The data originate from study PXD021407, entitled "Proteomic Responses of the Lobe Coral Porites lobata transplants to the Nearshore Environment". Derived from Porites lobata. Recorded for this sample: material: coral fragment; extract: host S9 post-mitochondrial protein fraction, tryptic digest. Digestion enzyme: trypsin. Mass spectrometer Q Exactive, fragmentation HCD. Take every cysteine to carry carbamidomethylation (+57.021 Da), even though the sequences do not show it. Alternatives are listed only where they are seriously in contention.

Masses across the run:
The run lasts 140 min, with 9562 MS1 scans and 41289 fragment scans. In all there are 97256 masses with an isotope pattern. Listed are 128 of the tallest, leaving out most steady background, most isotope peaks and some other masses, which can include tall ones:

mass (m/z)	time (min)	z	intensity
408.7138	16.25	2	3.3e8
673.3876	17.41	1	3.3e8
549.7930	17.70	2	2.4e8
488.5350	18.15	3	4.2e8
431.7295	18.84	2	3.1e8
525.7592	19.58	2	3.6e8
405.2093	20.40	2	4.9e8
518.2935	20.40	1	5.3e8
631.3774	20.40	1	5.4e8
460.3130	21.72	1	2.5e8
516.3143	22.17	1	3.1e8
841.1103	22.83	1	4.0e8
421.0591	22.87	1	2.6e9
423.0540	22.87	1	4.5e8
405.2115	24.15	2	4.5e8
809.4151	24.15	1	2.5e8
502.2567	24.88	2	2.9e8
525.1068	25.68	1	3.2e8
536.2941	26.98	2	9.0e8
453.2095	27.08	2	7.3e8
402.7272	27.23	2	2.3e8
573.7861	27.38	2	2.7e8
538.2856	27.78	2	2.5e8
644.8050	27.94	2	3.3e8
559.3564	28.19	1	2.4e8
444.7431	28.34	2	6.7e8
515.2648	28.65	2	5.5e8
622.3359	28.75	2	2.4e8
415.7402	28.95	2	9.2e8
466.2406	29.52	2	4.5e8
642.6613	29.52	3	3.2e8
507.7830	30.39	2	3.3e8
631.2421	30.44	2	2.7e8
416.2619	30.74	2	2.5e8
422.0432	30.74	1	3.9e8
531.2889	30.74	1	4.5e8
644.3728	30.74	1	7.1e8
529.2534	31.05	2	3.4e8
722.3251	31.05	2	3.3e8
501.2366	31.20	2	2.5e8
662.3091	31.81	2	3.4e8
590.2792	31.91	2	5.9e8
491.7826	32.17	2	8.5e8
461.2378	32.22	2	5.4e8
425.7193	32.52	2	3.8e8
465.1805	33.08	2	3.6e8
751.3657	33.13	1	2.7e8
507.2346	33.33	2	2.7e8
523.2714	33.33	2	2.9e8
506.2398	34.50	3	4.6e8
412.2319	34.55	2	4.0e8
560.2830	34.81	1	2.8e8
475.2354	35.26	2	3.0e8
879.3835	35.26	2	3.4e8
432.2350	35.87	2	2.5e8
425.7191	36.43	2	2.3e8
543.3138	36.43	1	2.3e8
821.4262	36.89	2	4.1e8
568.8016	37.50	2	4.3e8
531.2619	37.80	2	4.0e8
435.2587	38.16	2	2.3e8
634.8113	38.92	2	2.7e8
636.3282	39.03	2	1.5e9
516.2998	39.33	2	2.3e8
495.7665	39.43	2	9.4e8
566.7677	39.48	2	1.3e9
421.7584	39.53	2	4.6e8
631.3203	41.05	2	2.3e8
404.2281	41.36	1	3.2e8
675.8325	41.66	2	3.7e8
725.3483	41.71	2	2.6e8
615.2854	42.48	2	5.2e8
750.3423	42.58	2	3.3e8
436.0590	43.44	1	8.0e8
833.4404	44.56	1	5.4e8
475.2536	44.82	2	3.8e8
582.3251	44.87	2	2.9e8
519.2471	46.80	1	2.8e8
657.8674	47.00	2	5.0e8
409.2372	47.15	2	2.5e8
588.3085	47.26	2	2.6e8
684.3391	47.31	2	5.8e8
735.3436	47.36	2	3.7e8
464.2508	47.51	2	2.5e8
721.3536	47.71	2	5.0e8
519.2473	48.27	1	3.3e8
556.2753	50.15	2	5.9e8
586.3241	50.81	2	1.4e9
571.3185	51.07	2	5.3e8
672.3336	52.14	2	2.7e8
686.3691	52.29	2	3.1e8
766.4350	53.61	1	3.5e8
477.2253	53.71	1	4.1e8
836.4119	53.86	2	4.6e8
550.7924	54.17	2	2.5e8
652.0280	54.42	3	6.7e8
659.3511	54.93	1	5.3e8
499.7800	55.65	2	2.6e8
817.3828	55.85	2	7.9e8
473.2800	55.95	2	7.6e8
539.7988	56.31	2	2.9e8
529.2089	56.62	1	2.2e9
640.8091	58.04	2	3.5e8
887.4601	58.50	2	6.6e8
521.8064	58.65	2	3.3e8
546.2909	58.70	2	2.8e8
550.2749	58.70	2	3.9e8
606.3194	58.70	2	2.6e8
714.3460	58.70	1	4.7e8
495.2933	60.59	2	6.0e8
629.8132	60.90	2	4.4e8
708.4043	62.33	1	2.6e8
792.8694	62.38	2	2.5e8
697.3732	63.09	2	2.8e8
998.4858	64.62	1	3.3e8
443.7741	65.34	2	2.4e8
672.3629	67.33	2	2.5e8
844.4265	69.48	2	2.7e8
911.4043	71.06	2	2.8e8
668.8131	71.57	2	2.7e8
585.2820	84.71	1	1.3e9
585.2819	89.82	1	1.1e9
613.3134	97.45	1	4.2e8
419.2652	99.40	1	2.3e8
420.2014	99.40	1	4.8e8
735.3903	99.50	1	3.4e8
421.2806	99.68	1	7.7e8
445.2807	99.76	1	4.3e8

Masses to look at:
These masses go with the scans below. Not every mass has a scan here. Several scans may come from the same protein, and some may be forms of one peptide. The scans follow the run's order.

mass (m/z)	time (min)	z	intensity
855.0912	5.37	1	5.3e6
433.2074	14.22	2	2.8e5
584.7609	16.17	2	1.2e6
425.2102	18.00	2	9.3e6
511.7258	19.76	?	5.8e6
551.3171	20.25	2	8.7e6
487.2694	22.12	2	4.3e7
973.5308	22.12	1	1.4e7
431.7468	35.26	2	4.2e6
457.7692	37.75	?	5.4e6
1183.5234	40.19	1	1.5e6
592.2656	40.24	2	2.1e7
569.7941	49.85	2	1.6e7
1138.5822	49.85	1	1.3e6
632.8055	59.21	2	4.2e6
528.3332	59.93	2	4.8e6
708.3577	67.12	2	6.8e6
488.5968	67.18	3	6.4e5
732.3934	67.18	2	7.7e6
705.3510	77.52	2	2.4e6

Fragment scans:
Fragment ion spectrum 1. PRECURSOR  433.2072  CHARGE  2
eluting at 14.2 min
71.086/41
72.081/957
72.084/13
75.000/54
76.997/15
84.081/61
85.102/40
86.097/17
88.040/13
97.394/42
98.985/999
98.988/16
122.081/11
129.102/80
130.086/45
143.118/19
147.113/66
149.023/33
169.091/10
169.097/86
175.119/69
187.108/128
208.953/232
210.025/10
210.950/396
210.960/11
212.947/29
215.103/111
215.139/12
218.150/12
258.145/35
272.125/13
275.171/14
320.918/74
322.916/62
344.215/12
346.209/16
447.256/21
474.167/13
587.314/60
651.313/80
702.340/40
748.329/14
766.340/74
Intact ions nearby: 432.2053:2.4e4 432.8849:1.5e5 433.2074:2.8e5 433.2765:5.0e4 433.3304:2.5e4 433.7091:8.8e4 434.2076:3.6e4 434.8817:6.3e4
Rank 1: VDGM(ox)TAQK (very strong, 99%)
Source protein: L-gulonate 3-dehydrogenase (PLOB_00048518, A0ABN8PVL2)
What each peak is: 72.081 (immonium V), 84.081 (immonium K-NH3), 88.040 (immonium D), 129.102 (y1-H2O), 130.086 (y1-NH3), 147.113 (y1), 187.108 (a2), 215.103 (b2), 258.145 (y2-NH3), 272.125 (b3), 275.171 (y2), 346.209 (y3), 447.256 (y4), 587.314 (y6-CH4SO), 651.313 (y6), 702.340 (y7-CH4SO), 748.329 (y7-H2O), 766.340 (y7)

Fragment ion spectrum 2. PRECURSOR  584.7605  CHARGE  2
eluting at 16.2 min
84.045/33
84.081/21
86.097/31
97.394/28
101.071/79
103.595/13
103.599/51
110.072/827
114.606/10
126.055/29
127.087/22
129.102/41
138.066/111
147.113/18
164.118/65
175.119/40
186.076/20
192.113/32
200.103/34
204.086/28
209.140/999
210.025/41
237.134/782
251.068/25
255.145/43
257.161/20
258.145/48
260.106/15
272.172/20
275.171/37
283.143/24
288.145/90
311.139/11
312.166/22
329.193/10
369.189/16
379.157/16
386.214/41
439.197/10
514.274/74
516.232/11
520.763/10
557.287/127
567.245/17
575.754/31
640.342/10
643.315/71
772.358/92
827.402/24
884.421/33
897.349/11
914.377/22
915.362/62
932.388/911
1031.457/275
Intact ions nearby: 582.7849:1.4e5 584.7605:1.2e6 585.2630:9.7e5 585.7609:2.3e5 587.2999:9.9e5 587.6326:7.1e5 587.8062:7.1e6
Rank 1: HVCEEQGGPR (very strong, 99%)
Source protein: L-gulonate 3-dehydrogenase (PLOB_00048518, A0ABN8PVL2)
What each peak is: 84.045 (immonium E-H2O), 101.071 (immonium Q), 110.072 (immonium H), 175.119 (y1), 209.140 (a2), 237.134 (b2), 255.145 (y2-NH3), 260.106 (internal-VC), 272.172 (y2), 312.166 (y3-NH3), 329.193 (y3), 369.189 (y4-NH3), 379.157 (b3-H2O), 386.214 (y4), 514.274 (y5), 516.232 (y9^2), 575.754 (precursor-H2O^2), 643.315 (y6), 772.358 (y7), 897.349 (b8), 914.377 (y8-H2O), 915.362 (y8-NH3), 932.388 (y8), 1031.457 (y9)

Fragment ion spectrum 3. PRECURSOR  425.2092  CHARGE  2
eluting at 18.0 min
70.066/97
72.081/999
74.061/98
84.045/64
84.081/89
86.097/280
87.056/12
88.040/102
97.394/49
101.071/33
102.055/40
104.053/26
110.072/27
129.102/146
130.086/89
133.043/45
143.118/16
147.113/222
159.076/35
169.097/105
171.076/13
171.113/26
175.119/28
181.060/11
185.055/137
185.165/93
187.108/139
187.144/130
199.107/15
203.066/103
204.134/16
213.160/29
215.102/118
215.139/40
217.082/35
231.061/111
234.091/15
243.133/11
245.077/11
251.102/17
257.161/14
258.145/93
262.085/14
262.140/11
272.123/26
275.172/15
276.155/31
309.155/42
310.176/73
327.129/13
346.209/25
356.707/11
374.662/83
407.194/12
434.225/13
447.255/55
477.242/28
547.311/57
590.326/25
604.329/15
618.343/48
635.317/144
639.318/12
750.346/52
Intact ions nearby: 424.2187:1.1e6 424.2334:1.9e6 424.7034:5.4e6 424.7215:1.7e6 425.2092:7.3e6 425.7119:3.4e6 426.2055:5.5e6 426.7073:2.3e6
Compared with scan 1, this peptide measures about 16.00 Da lighter. Shared peaks include that scan's b2, b3, y1, y2, y3 and y4. Moved by the same mass: scan 1's y6 to 635.317, y7 to 750.346.
Rank 1: VDGMTAQK (very strong, 99%)
Source protein: L-gulonate 3-dehydrogenase (PLOB_00048518, A0ABN8PVL2)
What each peak is: 72.081 (immonium V), 74.061 (immonium T), 84.045 (immonium Q-NH3), 84.081 (immonium K-NH3), 88.040 (immonium D), 101.071 (immonium Q), 104.053 (immonium M), 129.102 (y1-H2O), 130.086 (y1-NH3), 147.113 (y1), 187.108 (a2), 215.102 (b2), 257.161 (y2-H2O), 258.145 (y2-NH3), 272.123 (b3), 275.172 (y2), 309.155 (y6-H2O^2), 346.209 (y3), 447.255 (y4), 635.317 (y6), 750.346 (y7)

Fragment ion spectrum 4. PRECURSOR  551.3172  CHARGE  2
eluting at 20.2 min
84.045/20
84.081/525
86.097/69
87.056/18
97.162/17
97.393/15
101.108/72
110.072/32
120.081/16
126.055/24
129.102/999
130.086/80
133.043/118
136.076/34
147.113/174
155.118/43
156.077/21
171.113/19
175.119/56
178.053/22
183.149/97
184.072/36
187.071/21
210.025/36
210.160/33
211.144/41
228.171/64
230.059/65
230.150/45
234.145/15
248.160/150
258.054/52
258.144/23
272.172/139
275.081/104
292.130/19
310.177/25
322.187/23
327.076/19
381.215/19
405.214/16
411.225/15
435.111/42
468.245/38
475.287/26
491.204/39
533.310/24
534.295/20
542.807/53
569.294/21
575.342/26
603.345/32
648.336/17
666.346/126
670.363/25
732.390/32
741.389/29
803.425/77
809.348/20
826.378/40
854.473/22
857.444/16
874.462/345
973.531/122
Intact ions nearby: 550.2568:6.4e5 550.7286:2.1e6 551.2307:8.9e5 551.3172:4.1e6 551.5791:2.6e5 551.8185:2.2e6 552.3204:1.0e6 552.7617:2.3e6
Rank 1: KVAAEQNLTK (very strong, 99%)
Source protein: HIT domain-containing protein (PLOB_00030792, A0ABN8MU79)
What each peak is: 84.045 (immonium E-H2O), 84.081 (immonium K-NH3), 86.097 (immonium L/I), 87.056 (immonium N), 101.108 (a1), 129.102 (y1-H2O), 130.086 (y1-NH3), 147.113 (y1), 210.160 (b2-H2O), 211.144 (b2-NH3), 228.171 (b2), 230.150 (y2-H2O), 248.160 (y2), 475.287 (y4), 542.807 (precursor-NH3^2), 603.345 (y5), 732.390 (y6), 741.389 (b7), 803.425 (y7), 854.473 (b8), 857.444 (y8-NH3), 874.462 (y8), 973.531 (y9)

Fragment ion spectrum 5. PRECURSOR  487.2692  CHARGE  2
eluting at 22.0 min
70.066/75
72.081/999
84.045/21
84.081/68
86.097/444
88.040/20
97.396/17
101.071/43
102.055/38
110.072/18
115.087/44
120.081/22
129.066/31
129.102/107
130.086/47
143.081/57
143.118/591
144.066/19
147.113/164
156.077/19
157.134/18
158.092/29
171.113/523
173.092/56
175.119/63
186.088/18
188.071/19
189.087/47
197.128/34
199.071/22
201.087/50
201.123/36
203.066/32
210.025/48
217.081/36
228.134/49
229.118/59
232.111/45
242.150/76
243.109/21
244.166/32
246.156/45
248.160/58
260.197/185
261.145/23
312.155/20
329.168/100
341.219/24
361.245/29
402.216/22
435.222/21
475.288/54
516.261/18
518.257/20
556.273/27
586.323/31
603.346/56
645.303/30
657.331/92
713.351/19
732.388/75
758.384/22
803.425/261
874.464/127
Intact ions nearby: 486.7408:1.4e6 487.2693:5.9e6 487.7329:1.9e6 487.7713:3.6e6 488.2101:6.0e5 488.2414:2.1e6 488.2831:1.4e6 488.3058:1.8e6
Against scan 4, this peptide measures about 128.10 Da lighter. The peaks in common include that scan's y1, y2, y4, y5, y6, y7 and y8.
Rank 1: VAAEQNLTK (very strong, 99%)
Source protein: HIT domain-containing protein (PLOB_00030792, A0ABN8MU79)
What each peak is: 72.081 (immonium V), 84.045 (immonium E-H2O), 84.081 (immonium K-NH3), 86.097 (immonium L/I), 101.071 (immonium Q), 102.055 (immonium E), 115.087 (internal-AA-CO), 129.102 (y1-H2O), 130.086 (y1-NH3), 143.081 (internal-AA), 143.118 (a2), 147.113 (y1), 171.113 (b2), 173.092 (internal-AE-CO), 201.087 (internal-AE), 228.134 (internal-NL), 242.150 (b3), 243.109 (internal-QN), 248.160 (y2), 361.245 (y3), 402.216 (y7^2), 475.288 (y4), 586.323 (y5-NH3), 603.346 (y5), 732.388 (y6), 803.425 (y7), 874.464 (y8)

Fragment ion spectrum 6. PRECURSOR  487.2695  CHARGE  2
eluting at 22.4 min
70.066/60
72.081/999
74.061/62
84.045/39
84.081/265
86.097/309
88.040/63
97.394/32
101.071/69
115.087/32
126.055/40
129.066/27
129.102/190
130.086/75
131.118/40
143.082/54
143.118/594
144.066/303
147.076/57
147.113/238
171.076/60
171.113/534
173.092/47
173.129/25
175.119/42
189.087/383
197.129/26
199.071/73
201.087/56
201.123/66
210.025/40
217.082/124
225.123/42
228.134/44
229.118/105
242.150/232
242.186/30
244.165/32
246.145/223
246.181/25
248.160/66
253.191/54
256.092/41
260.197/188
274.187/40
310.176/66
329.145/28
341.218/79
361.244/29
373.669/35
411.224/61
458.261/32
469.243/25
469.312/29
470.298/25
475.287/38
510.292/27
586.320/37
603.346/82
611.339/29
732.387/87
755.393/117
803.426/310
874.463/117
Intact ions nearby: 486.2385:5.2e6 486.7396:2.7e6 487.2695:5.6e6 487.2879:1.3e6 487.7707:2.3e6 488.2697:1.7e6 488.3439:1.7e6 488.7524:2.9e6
Same precursor as scan 5 and at about the same time. The peaks in common include that scan's y1, y2, y3, y4, y5, y6, y7 and y8.
Rank 1: VAAEQNLTK (very strong, 99%)
Source protein: HIT domain-containing protein (PLOB_00030792, A0ABN8MU79)
What each peak is: 72.081 (immonium V), 74.061 (immonium T), 84.045 (immonium E-H2O), 84.081 (immonium K-NH3), 86.097 (immonium L/I), 101.071 (immonium Q), 115.087 (internal-AA-CO), 129.102 (y1-H2O), 130.086 (y1-NH3), 143.082 (internal-AA), 143.118 (a2), 147.113 (y1), 171.113 (b2), 173.092 (internal-AE-CO), 201.087 (internal-AE), 228.134 (internal-NL), 242.150 (b3), 248.160 (y2), 329.145 (internal-AEQ), 361.244 (y3), 458.261 (y4-NH3), 475.287 (y4), 586.320 (y5-NH3), 603.346 (y5), 732.387 (y6), 803.426 (y7), 874.463 (y8)

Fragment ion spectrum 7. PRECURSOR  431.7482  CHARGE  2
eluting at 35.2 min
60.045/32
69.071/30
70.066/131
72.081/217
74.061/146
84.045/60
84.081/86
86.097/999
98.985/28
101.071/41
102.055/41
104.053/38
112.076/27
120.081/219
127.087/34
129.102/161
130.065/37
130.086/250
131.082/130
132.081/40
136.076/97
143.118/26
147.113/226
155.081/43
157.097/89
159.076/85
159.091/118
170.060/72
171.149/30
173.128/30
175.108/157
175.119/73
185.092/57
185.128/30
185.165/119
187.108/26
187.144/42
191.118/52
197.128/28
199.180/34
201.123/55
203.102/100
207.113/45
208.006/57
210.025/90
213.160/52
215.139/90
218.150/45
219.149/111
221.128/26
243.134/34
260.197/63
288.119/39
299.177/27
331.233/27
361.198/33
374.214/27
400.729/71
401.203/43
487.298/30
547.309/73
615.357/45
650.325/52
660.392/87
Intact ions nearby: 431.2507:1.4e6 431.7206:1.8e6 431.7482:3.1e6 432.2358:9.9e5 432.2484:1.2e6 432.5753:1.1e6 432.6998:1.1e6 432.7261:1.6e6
Rank 1: TTLSEAIK (very strong, 99%)
Source protein: Dolichyl-diphosphooligosaccharide--protein glycosyltransferase subunit 2 (PLOB_00047139, A0ABN8PRT4)
What each peak is: 60.045 (immonium S), 74.061 (a1), 84.045 (immonium E-H2O), 84.081 (immonium K-NH3), 86.097 (immonium L/I), 102.055 (immonium E), 129.102 (y1-H2O), 130.086 (y1-NH3), 147.113 (y1), 175.108 (a2), 185.092 (b2-H2O), 203.102 (b2), 260.197 (y2), 288.119 (internal-SEA), 331.233 (y3), 401.203 (internal-LSEA), 547.309 (y5), 660.392 (y6)

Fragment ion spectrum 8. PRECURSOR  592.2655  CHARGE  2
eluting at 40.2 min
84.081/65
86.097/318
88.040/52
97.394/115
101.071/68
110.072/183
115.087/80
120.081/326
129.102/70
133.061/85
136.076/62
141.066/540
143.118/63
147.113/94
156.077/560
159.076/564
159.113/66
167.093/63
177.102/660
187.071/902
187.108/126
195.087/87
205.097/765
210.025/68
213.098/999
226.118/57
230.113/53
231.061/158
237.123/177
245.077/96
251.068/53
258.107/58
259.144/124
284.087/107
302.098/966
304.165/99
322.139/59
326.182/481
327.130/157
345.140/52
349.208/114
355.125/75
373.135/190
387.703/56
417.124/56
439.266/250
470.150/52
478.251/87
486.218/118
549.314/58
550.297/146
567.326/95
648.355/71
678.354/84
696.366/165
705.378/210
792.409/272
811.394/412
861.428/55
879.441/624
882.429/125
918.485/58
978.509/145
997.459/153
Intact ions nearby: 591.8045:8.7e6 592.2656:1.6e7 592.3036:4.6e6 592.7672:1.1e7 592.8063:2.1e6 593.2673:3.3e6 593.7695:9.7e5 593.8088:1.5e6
Rank 1: ADDADEQLLGH (very strong, 99%)
Source protein: HIT domain-containing protein (PLOB_00030792, A0ABN8MU79)
What each peak is: 86.097 (immonium L/I), 88.040 (immonium D), 101.071 (immonium Q), 110.072 (immonium H), 156.077 (y1), 159.076 (a2), 187.071 (b2), 195.087 (y2-H2O), 213.098 (y2), 230.113 (internal-EQ-CO), 231.061 (internal-DD), 245.077 (internal-DE), 258.107 (internal-EQ), 284.087 (b3-H2O), 302.098 (b3), 326.182 (y3), 345.140 (a4), 355.125 (b4-H2O), 373.135 (b4), 417.124 (internal-DDAD), 439.266 (y4), 470.150 (b5-H2O), 486.218 (internal-DEQL), 550.297 (y5-NH3), 567.326 (y5), 678.354 (y6-H2O), 696.366 (y6), 811.394 (y7), 882.429 (y8), 997.459 (y9)

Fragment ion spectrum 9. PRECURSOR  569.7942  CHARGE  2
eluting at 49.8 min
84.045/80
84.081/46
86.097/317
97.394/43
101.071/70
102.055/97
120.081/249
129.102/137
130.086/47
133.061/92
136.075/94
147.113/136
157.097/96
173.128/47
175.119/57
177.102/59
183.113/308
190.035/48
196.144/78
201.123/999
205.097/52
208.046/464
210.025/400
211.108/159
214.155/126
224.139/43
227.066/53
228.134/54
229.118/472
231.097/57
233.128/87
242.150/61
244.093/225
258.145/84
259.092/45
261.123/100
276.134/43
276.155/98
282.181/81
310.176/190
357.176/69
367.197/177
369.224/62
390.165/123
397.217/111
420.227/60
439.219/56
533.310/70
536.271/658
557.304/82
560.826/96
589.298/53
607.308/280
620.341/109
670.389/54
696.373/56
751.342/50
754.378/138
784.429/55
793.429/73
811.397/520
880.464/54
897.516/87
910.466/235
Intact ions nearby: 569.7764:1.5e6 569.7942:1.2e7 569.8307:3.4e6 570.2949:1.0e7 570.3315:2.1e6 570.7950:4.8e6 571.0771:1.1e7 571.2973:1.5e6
Rank 1: EVVGFAPYEK (very strong, 99%)
Source protein: 60S ribosomal protein L36 (PLOB_00018738, A0ABN8NM61)
What each peak is: 84.045 (immonium E-H2O), 84.081 (immonium K-NH3), 102.055 (a1), 120.081 (immonium F), 129.102 (y1-H2O), 130.086 (y1-NH3), 136.075 (immonium Y), 147.113 (y1), 157.097 (internal-VG), 177.102 (internal-GF-CO), 201.123 (a2), 205.097 (internal-GF), 211.108 (b2-H2O), 229.118 (b2), 233.128 (internal-PY-CO), 258.145 (y2-H2O), 261.123 (internal-PY), 276.134 (internal-GFA), 276.155 (y2), 310.176 (b3-H2O), 367.197 (b4-H2O), 390.165 (internal-PYE), 439.219 (y3), 536.271 (y4), 589.298 (y5-H2O), 607.308 (y5), 754.378 (y6), 811.397 (y7), 910.466 (y8)

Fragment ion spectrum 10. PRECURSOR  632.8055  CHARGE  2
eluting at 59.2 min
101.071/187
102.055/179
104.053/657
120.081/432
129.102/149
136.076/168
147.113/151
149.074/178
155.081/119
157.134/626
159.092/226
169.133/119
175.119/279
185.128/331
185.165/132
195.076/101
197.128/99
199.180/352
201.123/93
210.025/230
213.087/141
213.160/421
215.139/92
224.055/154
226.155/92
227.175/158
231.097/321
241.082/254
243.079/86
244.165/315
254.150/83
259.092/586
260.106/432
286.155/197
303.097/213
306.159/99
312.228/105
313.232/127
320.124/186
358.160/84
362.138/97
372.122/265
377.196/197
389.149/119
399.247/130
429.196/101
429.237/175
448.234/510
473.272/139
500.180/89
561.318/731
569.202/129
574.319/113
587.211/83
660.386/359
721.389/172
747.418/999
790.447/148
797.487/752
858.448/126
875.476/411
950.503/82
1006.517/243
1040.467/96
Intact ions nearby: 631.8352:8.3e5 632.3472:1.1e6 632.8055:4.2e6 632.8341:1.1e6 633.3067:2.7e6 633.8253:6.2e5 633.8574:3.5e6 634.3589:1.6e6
Rank 1: EEMQSVIAAMR (very strong, 99%)
Source protein: 60S ribosomal protein L36 (PLOB_00018738, A0ABN8NM61)
What each peak is: 101.071 (immonium Q), 102.055 (a1), 104.053 (immonium M), 157.134 (internal-IA-CO), 175.119 (y1), 185.128 (internal-IA), 185.165 (internal-VI-CO), 213.160 (internal-VI), 231.097 (a2), 241.082 (b2-H2O), 259.092 (b2), 260.106 (internal-MQ), 306.159 (y2), 362.138 (a3), 372.122 (b3-H2O), 377.196 (y3), 389.149 (internal-EMQ), 429.237 (y8-H2O^2), 448.234 (y4), 500.180 (b4-H2O), 561.318 (y5), 587.211 (b5-H2O), 660.386 (y6), 747.418 (y7), 858.448 (y8-NH3), 875.476 (y8), 1006.517 (y9)

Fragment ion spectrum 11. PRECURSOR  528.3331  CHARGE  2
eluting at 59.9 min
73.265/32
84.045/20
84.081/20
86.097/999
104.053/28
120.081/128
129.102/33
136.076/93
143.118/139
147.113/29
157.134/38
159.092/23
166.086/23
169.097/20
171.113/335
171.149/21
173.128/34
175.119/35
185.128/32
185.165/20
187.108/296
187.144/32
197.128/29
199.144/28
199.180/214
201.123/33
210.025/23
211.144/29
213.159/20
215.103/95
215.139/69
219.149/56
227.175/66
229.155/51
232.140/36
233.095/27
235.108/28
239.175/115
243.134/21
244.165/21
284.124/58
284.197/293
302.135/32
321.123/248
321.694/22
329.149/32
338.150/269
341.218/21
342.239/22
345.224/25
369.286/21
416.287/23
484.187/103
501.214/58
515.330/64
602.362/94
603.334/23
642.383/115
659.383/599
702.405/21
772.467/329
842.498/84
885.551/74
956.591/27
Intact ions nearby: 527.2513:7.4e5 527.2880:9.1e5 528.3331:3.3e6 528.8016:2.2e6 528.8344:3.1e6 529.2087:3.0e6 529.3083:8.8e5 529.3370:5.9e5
Rank 1: VAIIGSGLIGR (very strong, 99%)
Source protein: L-gulonate 3-dehydrogenase (PLOB_00048518, A0ABN8PVL2)
What each peak is: 86.097 (immonium L/I), 143.118 (a2), 157.134 (internal-AI-CO), 171.113 (b2), 175.119 (y1), 185.128 (internal-AI), 199.180 (internal-II-CO), 227.175 (internal-II), 232.140 (y2), 284.197 (b3), 341.218 (internal-GLIG), 345.224 (y3), 515.330 (y5), 602.362 (y6), 659.383 (y7), 772.467 (y8), 885.551 (y9), 956.591 (y10)

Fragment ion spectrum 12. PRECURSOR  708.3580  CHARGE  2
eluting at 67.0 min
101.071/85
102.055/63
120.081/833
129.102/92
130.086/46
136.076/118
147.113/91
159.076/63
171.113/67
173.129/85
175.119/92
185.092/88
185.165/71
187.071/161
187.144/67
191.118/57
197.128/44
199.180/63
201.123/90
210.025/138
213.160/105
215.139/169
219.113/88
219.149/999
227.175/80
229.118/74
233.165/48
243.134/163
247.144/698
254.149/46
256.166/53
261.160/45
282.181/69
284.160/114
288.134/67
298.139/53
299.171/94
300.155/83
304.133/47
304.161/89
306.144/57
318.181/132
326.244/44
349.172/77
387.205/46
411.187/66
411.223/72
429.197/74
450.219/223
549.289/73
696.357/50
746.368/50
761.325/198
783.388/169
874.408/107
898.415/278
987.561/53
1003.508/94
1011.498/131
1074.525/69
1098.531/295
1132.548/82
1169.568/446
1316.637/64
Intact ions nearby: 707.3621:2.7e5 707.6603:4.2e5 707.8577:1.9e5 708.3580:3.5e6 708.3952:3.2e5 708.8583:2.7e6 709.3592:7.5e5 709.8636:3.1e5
Rank 1: VFASLDSFVTSDK (very strong, 99%)
Source protein: L-gulonate 3-dehydrogenase (PLOB_00048518, A0ABN8PVL2)
What each peak is: 120.081 (immonium F), 129.102 (y1-H2O), 130.086 (y1-NH3), 147.113 (y1), 159.076 (internal-AS), 173.129 (internal-SL-CO), 191.118 (internal-FA-CO), 201.123 (internal-SL), 219.113 (internal-FA), 219.149 (a2), 229.118 (internal-LD), 247.144 (b2), 288.134 (internal-FAS-H2O), 306.144 (internal-FAS), 318.181 (b3), 349.172 (y3), 387.205 (b4-H2O), 450.219 (y4), 549.289 (y5), 696.357 (y6), 783.388 (y7), 898.415 (y8), 1011.498 (y9), 1098.531 (y10), 1169.568 (y11), 1316.637 (y12)

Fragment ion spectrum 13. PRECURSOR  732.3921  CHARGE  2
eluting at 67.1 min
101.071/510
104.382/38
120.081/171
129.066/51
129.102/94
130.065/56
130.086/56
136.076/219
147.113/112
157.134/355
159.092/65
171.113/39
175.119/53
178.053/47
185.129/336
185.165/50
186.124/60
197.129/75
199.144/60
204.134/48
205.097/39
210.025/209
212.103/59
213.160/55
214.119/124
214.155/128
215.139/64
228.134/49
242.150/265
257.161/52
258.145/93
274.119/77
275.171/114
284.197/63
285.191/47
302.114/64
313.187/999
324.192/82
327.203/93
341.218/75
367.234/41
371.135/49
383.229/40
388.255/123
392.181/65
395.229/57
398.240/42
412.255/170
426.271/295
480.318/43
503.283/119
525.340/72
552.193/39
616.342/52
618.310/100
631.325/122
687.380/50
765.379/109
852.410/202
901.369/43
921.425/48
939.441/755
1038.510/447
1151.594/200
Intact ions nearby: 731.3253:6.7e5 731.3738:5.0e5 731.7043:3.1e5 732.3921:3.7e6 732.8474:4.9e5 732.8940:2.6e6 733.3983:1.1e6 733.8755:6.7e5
Rank 1: ALQLVSSFDDLQK (very strong, 99%)
Source protein: L-gulonate 3-dehydrogenase (PLOB_00048518, A0ABN8PVL2)
What each peak is: 101.071 (immonium Q), 120.081 (immonium F), 129.102 (y1-H2O), 130.086 (y1-NH3), 147.113 (y1), 157.134 (a2), 185.129 (b2), 185.165 (internal-LV-CO), 213.160 (internal-LV), 214.155 (internal-LQ-CO), 242.150 (internal-LQ), 257.161 (y2-H2O), 258.145 (y2-NH3), 275.171 (y2), 285.191 (a3), 313.187 (b3), 341.218 (internal-QLV), 388.255 (y3), 426.271 (b4), 503.283 (y4), 525.340 (b5), 618.310 (y5), 631.325 (y11-H2O^2), 765.379 (y6), 852.410 (y7), 921.425 (y8-H2O), 939.441 (y8), 1038.510 (y9), 1151.594 (y10)

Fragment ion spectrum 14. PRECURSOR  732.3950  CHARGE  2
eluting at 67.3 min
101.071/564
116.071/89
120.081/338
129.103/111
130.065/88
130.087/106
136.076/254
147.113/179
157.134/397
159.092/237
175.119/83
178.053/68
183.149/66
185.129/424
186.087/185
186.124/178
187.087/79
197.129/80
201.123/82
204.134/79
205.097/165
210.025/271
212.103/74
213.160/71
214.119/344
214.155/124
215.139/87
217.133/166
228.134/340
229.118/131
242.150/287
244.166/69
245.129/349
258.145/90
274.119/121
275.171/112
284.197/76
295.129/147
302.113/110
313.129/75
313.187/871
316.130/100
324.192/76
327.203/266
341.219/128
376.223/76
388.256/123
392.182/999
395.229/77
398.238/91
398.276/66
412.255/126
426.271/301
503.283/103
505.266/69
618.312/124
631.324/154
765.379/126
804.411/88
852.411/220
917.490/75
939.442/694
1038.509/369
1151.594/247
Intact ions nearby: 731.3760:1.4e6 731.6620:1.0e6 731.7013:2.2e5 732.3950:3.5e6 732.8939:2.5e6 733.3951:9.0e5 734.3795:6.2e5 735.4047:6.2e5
Same precursor as scan 13 and at about the same time. Shared peaks include scan 13's y3, y4, y5, y6, y7, y8, y9 and y10.
Rank 1: ALQLVSSFDDLQK (strong, 90%)
Source protein: L-gulonate 3-dehydrogenase (PLOB_00048518, A0ABN8PVL2)
What each peak is: 101.071 (immonium Q), 120.081 (immonium F), 129.103 (y1-H2O), 130.087 (y1-NH3), 147.113 (y1), 157.134 (a2), 185.129 (b2), 258.145 (y2-NH3), 275.171 (y2), 313.187 (b3), 341.219 (internal-QLV), 388.256 (y3), 398.276 (a4), 426.271 (b4), 503.283 (y4), 618.312 (y5), 631.324 (y11-H2O^2), 765.379 (y6), 852.411 (y7), 939.442 (y8), 1038.509 (y9), 1151.594 (y10)

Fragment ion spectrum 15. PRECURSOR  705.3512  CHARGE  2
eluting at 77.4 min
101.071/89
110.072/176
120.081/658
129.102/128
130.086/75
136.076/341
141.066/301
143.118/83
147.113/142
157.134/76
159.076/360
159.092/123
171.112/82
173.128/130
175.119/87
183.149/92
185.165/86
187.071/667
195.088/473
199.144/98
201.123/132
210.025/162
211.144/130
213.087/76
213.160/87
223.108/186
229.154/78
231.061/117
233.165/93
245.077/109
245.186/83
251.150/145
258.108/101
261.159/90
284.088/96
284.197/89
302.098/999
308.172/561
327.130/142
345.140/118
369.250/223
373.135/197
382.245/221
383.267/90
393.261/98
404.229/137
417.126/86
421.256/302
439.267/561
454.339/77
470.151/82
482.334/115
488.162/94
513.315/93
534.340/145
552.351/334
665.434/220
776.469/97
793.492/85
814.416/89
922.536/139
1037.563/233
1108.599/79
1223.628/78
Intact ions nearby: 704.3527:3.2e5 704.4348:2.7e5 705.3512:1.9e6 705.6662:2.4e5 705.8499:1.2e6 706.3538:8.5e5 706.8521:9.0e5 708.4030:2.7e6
Relative to scan 8, this peptide measures about 226.17 Da heavier. Shared peaks include that scan's b2, b3 and b4. Shifted by that mass: that scan's y1 to 382.245 (y3 here), y2 to 439.267 (y4 here), y3 to 552.351 (y5 here), y4 to 665.434 (y6 here), y5 to 793.492 (y7 here).
Rank 1: ADDADEQLLGHLL (very strong, 99%)
Source protein: HIT domain-containing protein (PLOB_00030792, A0ABN8MU79)
What each peak is: 101.071 (immonium Q), 110.072 (immonium H), 143.118 (internal-LG-CO), 159.076 (a2), 171.112 (internal-LG), 187.071 (b2), 195.088 (internal-GH), 231.061 (internal-DD), 245.077 (internal-DE), 245.186 (y2), 251.150 (internal-HL), 258.108 (internal-EQ), 284.088 (b3-H2O), 284.197 (internal-LLG), 302.098 (b3), 308.172 (internal-LGH), 345.140 (a4), 373.135 (b4), 382.245 (y3), 417.126 (internal-DDAD), 421.256 (y4-H2O), 439.267 (y4), 470.151 (b5-H2O), 488.162 (b5), 552.351 (y5), 665.434 (y6), 776.469 (y7-NH3), 793.492 (y7), 922.536 (y8), 1037.563 (y9), 1108.599 (y10), 1223.628 (y11)

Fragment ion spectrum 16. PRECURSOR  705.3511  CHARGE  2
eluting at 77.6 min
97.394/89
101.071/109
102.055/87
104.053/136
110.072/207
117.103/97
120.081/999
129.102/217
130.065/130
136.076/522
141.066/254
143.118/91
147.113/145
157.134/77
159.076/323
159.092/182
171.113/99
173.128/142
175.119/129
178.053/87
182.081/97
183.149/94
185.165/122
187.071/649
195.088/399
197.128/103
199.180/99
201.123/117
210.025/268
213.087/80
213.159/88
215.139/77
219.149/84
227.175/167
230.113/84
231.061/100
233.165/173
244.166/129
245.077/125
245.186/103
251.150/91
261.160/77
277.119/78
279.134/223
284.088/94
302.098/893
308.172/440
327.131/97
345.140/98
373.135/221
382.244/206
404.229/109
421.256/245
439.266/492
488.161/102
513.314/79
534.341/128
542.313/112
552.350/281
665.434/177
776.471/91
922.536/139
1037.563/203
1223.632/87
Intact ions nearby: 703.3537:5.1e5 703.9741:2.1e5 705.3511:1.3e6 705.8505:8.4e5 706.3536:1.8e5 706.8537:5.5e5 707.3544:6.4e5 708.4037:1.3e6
The same precursor as scan 15 and at about the same time. Shared peaks include scan 15's y2, y3, y4, y5, y6, y8, y9 and y11.
Rank 1: ADDADEQLLGHLL (very strong, 99%)
Source protein: HIT domain-containing protein (PLOB_00030792, A0ABN8MU79)
What each peak is: 101.071 (immonium Q), 102.055 (immonium E), 110.072 (immonium H), 159.076 (a2), 187.071 (b2), 227.175 (y2-H2O), 245.186 (y2), 284.088 (b3-H2O), 302.098 (b3), 308.172 (internal-LGH), 345.140 (a4), 373.135 (b4), 382.244 (y3), 421.256 (y4-H2O), 439.266 (y4), 488.161 (b5), 552.350 (y5), 665.434 (y6), 776.471 (y7-NH3), 922.536 (y8), 1037.563 (y9), 1223.632 (y11)

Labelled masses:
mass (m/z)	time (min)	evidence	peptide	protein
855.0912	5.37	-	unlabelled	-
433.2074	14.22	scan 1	VDGM(ox)TAQK	L-gulonate 3-dehydrogenase (A0ABN8PVL2)
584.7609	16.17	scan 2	HVCEEQGGPR	L-gulonate 3-dehydrogenase (A0ABN8PVL2)
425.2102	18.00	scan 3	VDGMTAQK	L-gulonate 3-dehydrogenase (A0ABN8PVL2)
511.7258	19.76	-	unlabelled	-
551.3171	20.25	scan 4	KVAAEQNLTK	HIT domain-containing protein (A0ABN8MU79)
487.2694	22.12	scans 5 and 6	VAAEQNLTK	HIT domain-containing protein (A0ABN8MU79)
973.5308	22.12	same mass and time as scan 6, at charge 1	VAAEQNLTK	HIT domain-containing protein (A0ABN8MU79)
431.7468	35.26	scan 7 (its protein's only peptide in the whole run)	TTLSEAIK	Dolichyl-diphosphooligosaccharide--protein glycosyltransferase subunit 2 (A0ABN8PRT4) (rests on one peptide)
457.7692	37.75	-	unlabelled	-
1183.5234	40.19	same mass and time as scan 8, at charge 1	ADDADEQLLGH	HIT domain-containing protein (A0ABN8MU79)
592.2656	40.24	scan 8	ADDADEQLLGH	HIT domain-containing protein (A0ABN8MU79)
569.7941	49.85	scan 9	EVVGFAPYEK	60S ribosomal protein L36 (A0ABN8NM61)
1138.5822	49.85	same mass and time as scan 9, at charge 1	EVVGFAPYEK	60S ribosomal protein L36 (A0ABN8NM61)
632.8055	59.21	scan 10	EEMQSVIAAMR	60S ribosomal protein L36 (A0ABN8NM61)
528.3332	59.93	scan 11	VAIIGSGLIGR	L-gulonate 3-dehydrogenase (A0ABN8PVL2)
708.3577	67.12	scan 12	VFASLDSFVTSDK	L-gulonate 3-dehydrogenase (A0ABN8PVL2)
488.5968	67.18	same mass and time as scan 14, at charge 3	ALQLVSSFDDLQK	L-gulonate 3-dehydrogenase (A0ABN8PVL2)
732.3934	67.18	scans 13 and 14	ALQLVSSFDDLQK	L-gulonate 3-dehydrogenase (A0ABN8PVL2)
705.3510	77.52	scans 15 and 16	ADDADEQLLGHLL	HIT domain-containing protein (A0ABN8MU79)

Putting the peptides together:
- Scans 1, 2, 3, 11, 12, 13 and 14: 5 peptides of L-gulonate 3-dehydrogenase (PLOB_00048518, A0ABN8PVL2). These scans cover residues 11-21, 66-86, 108-120 and 322-331 of its 381 residues.
- Scans 4, 5, 6, 8, 15 and 16: 4 peptides of HIT domain-containing protein (PLOB_00030792, A0ABN8MU79). These scans cover residues 55-67 and 72-81 of its 115 residues.
- Scans 9 and 10: 2 peptides of 60S ribosomal protein L36 (PLOB_00018738, A0ABN8NM61). These scans cover residues 46-55 and 88-98 of its 103 residues.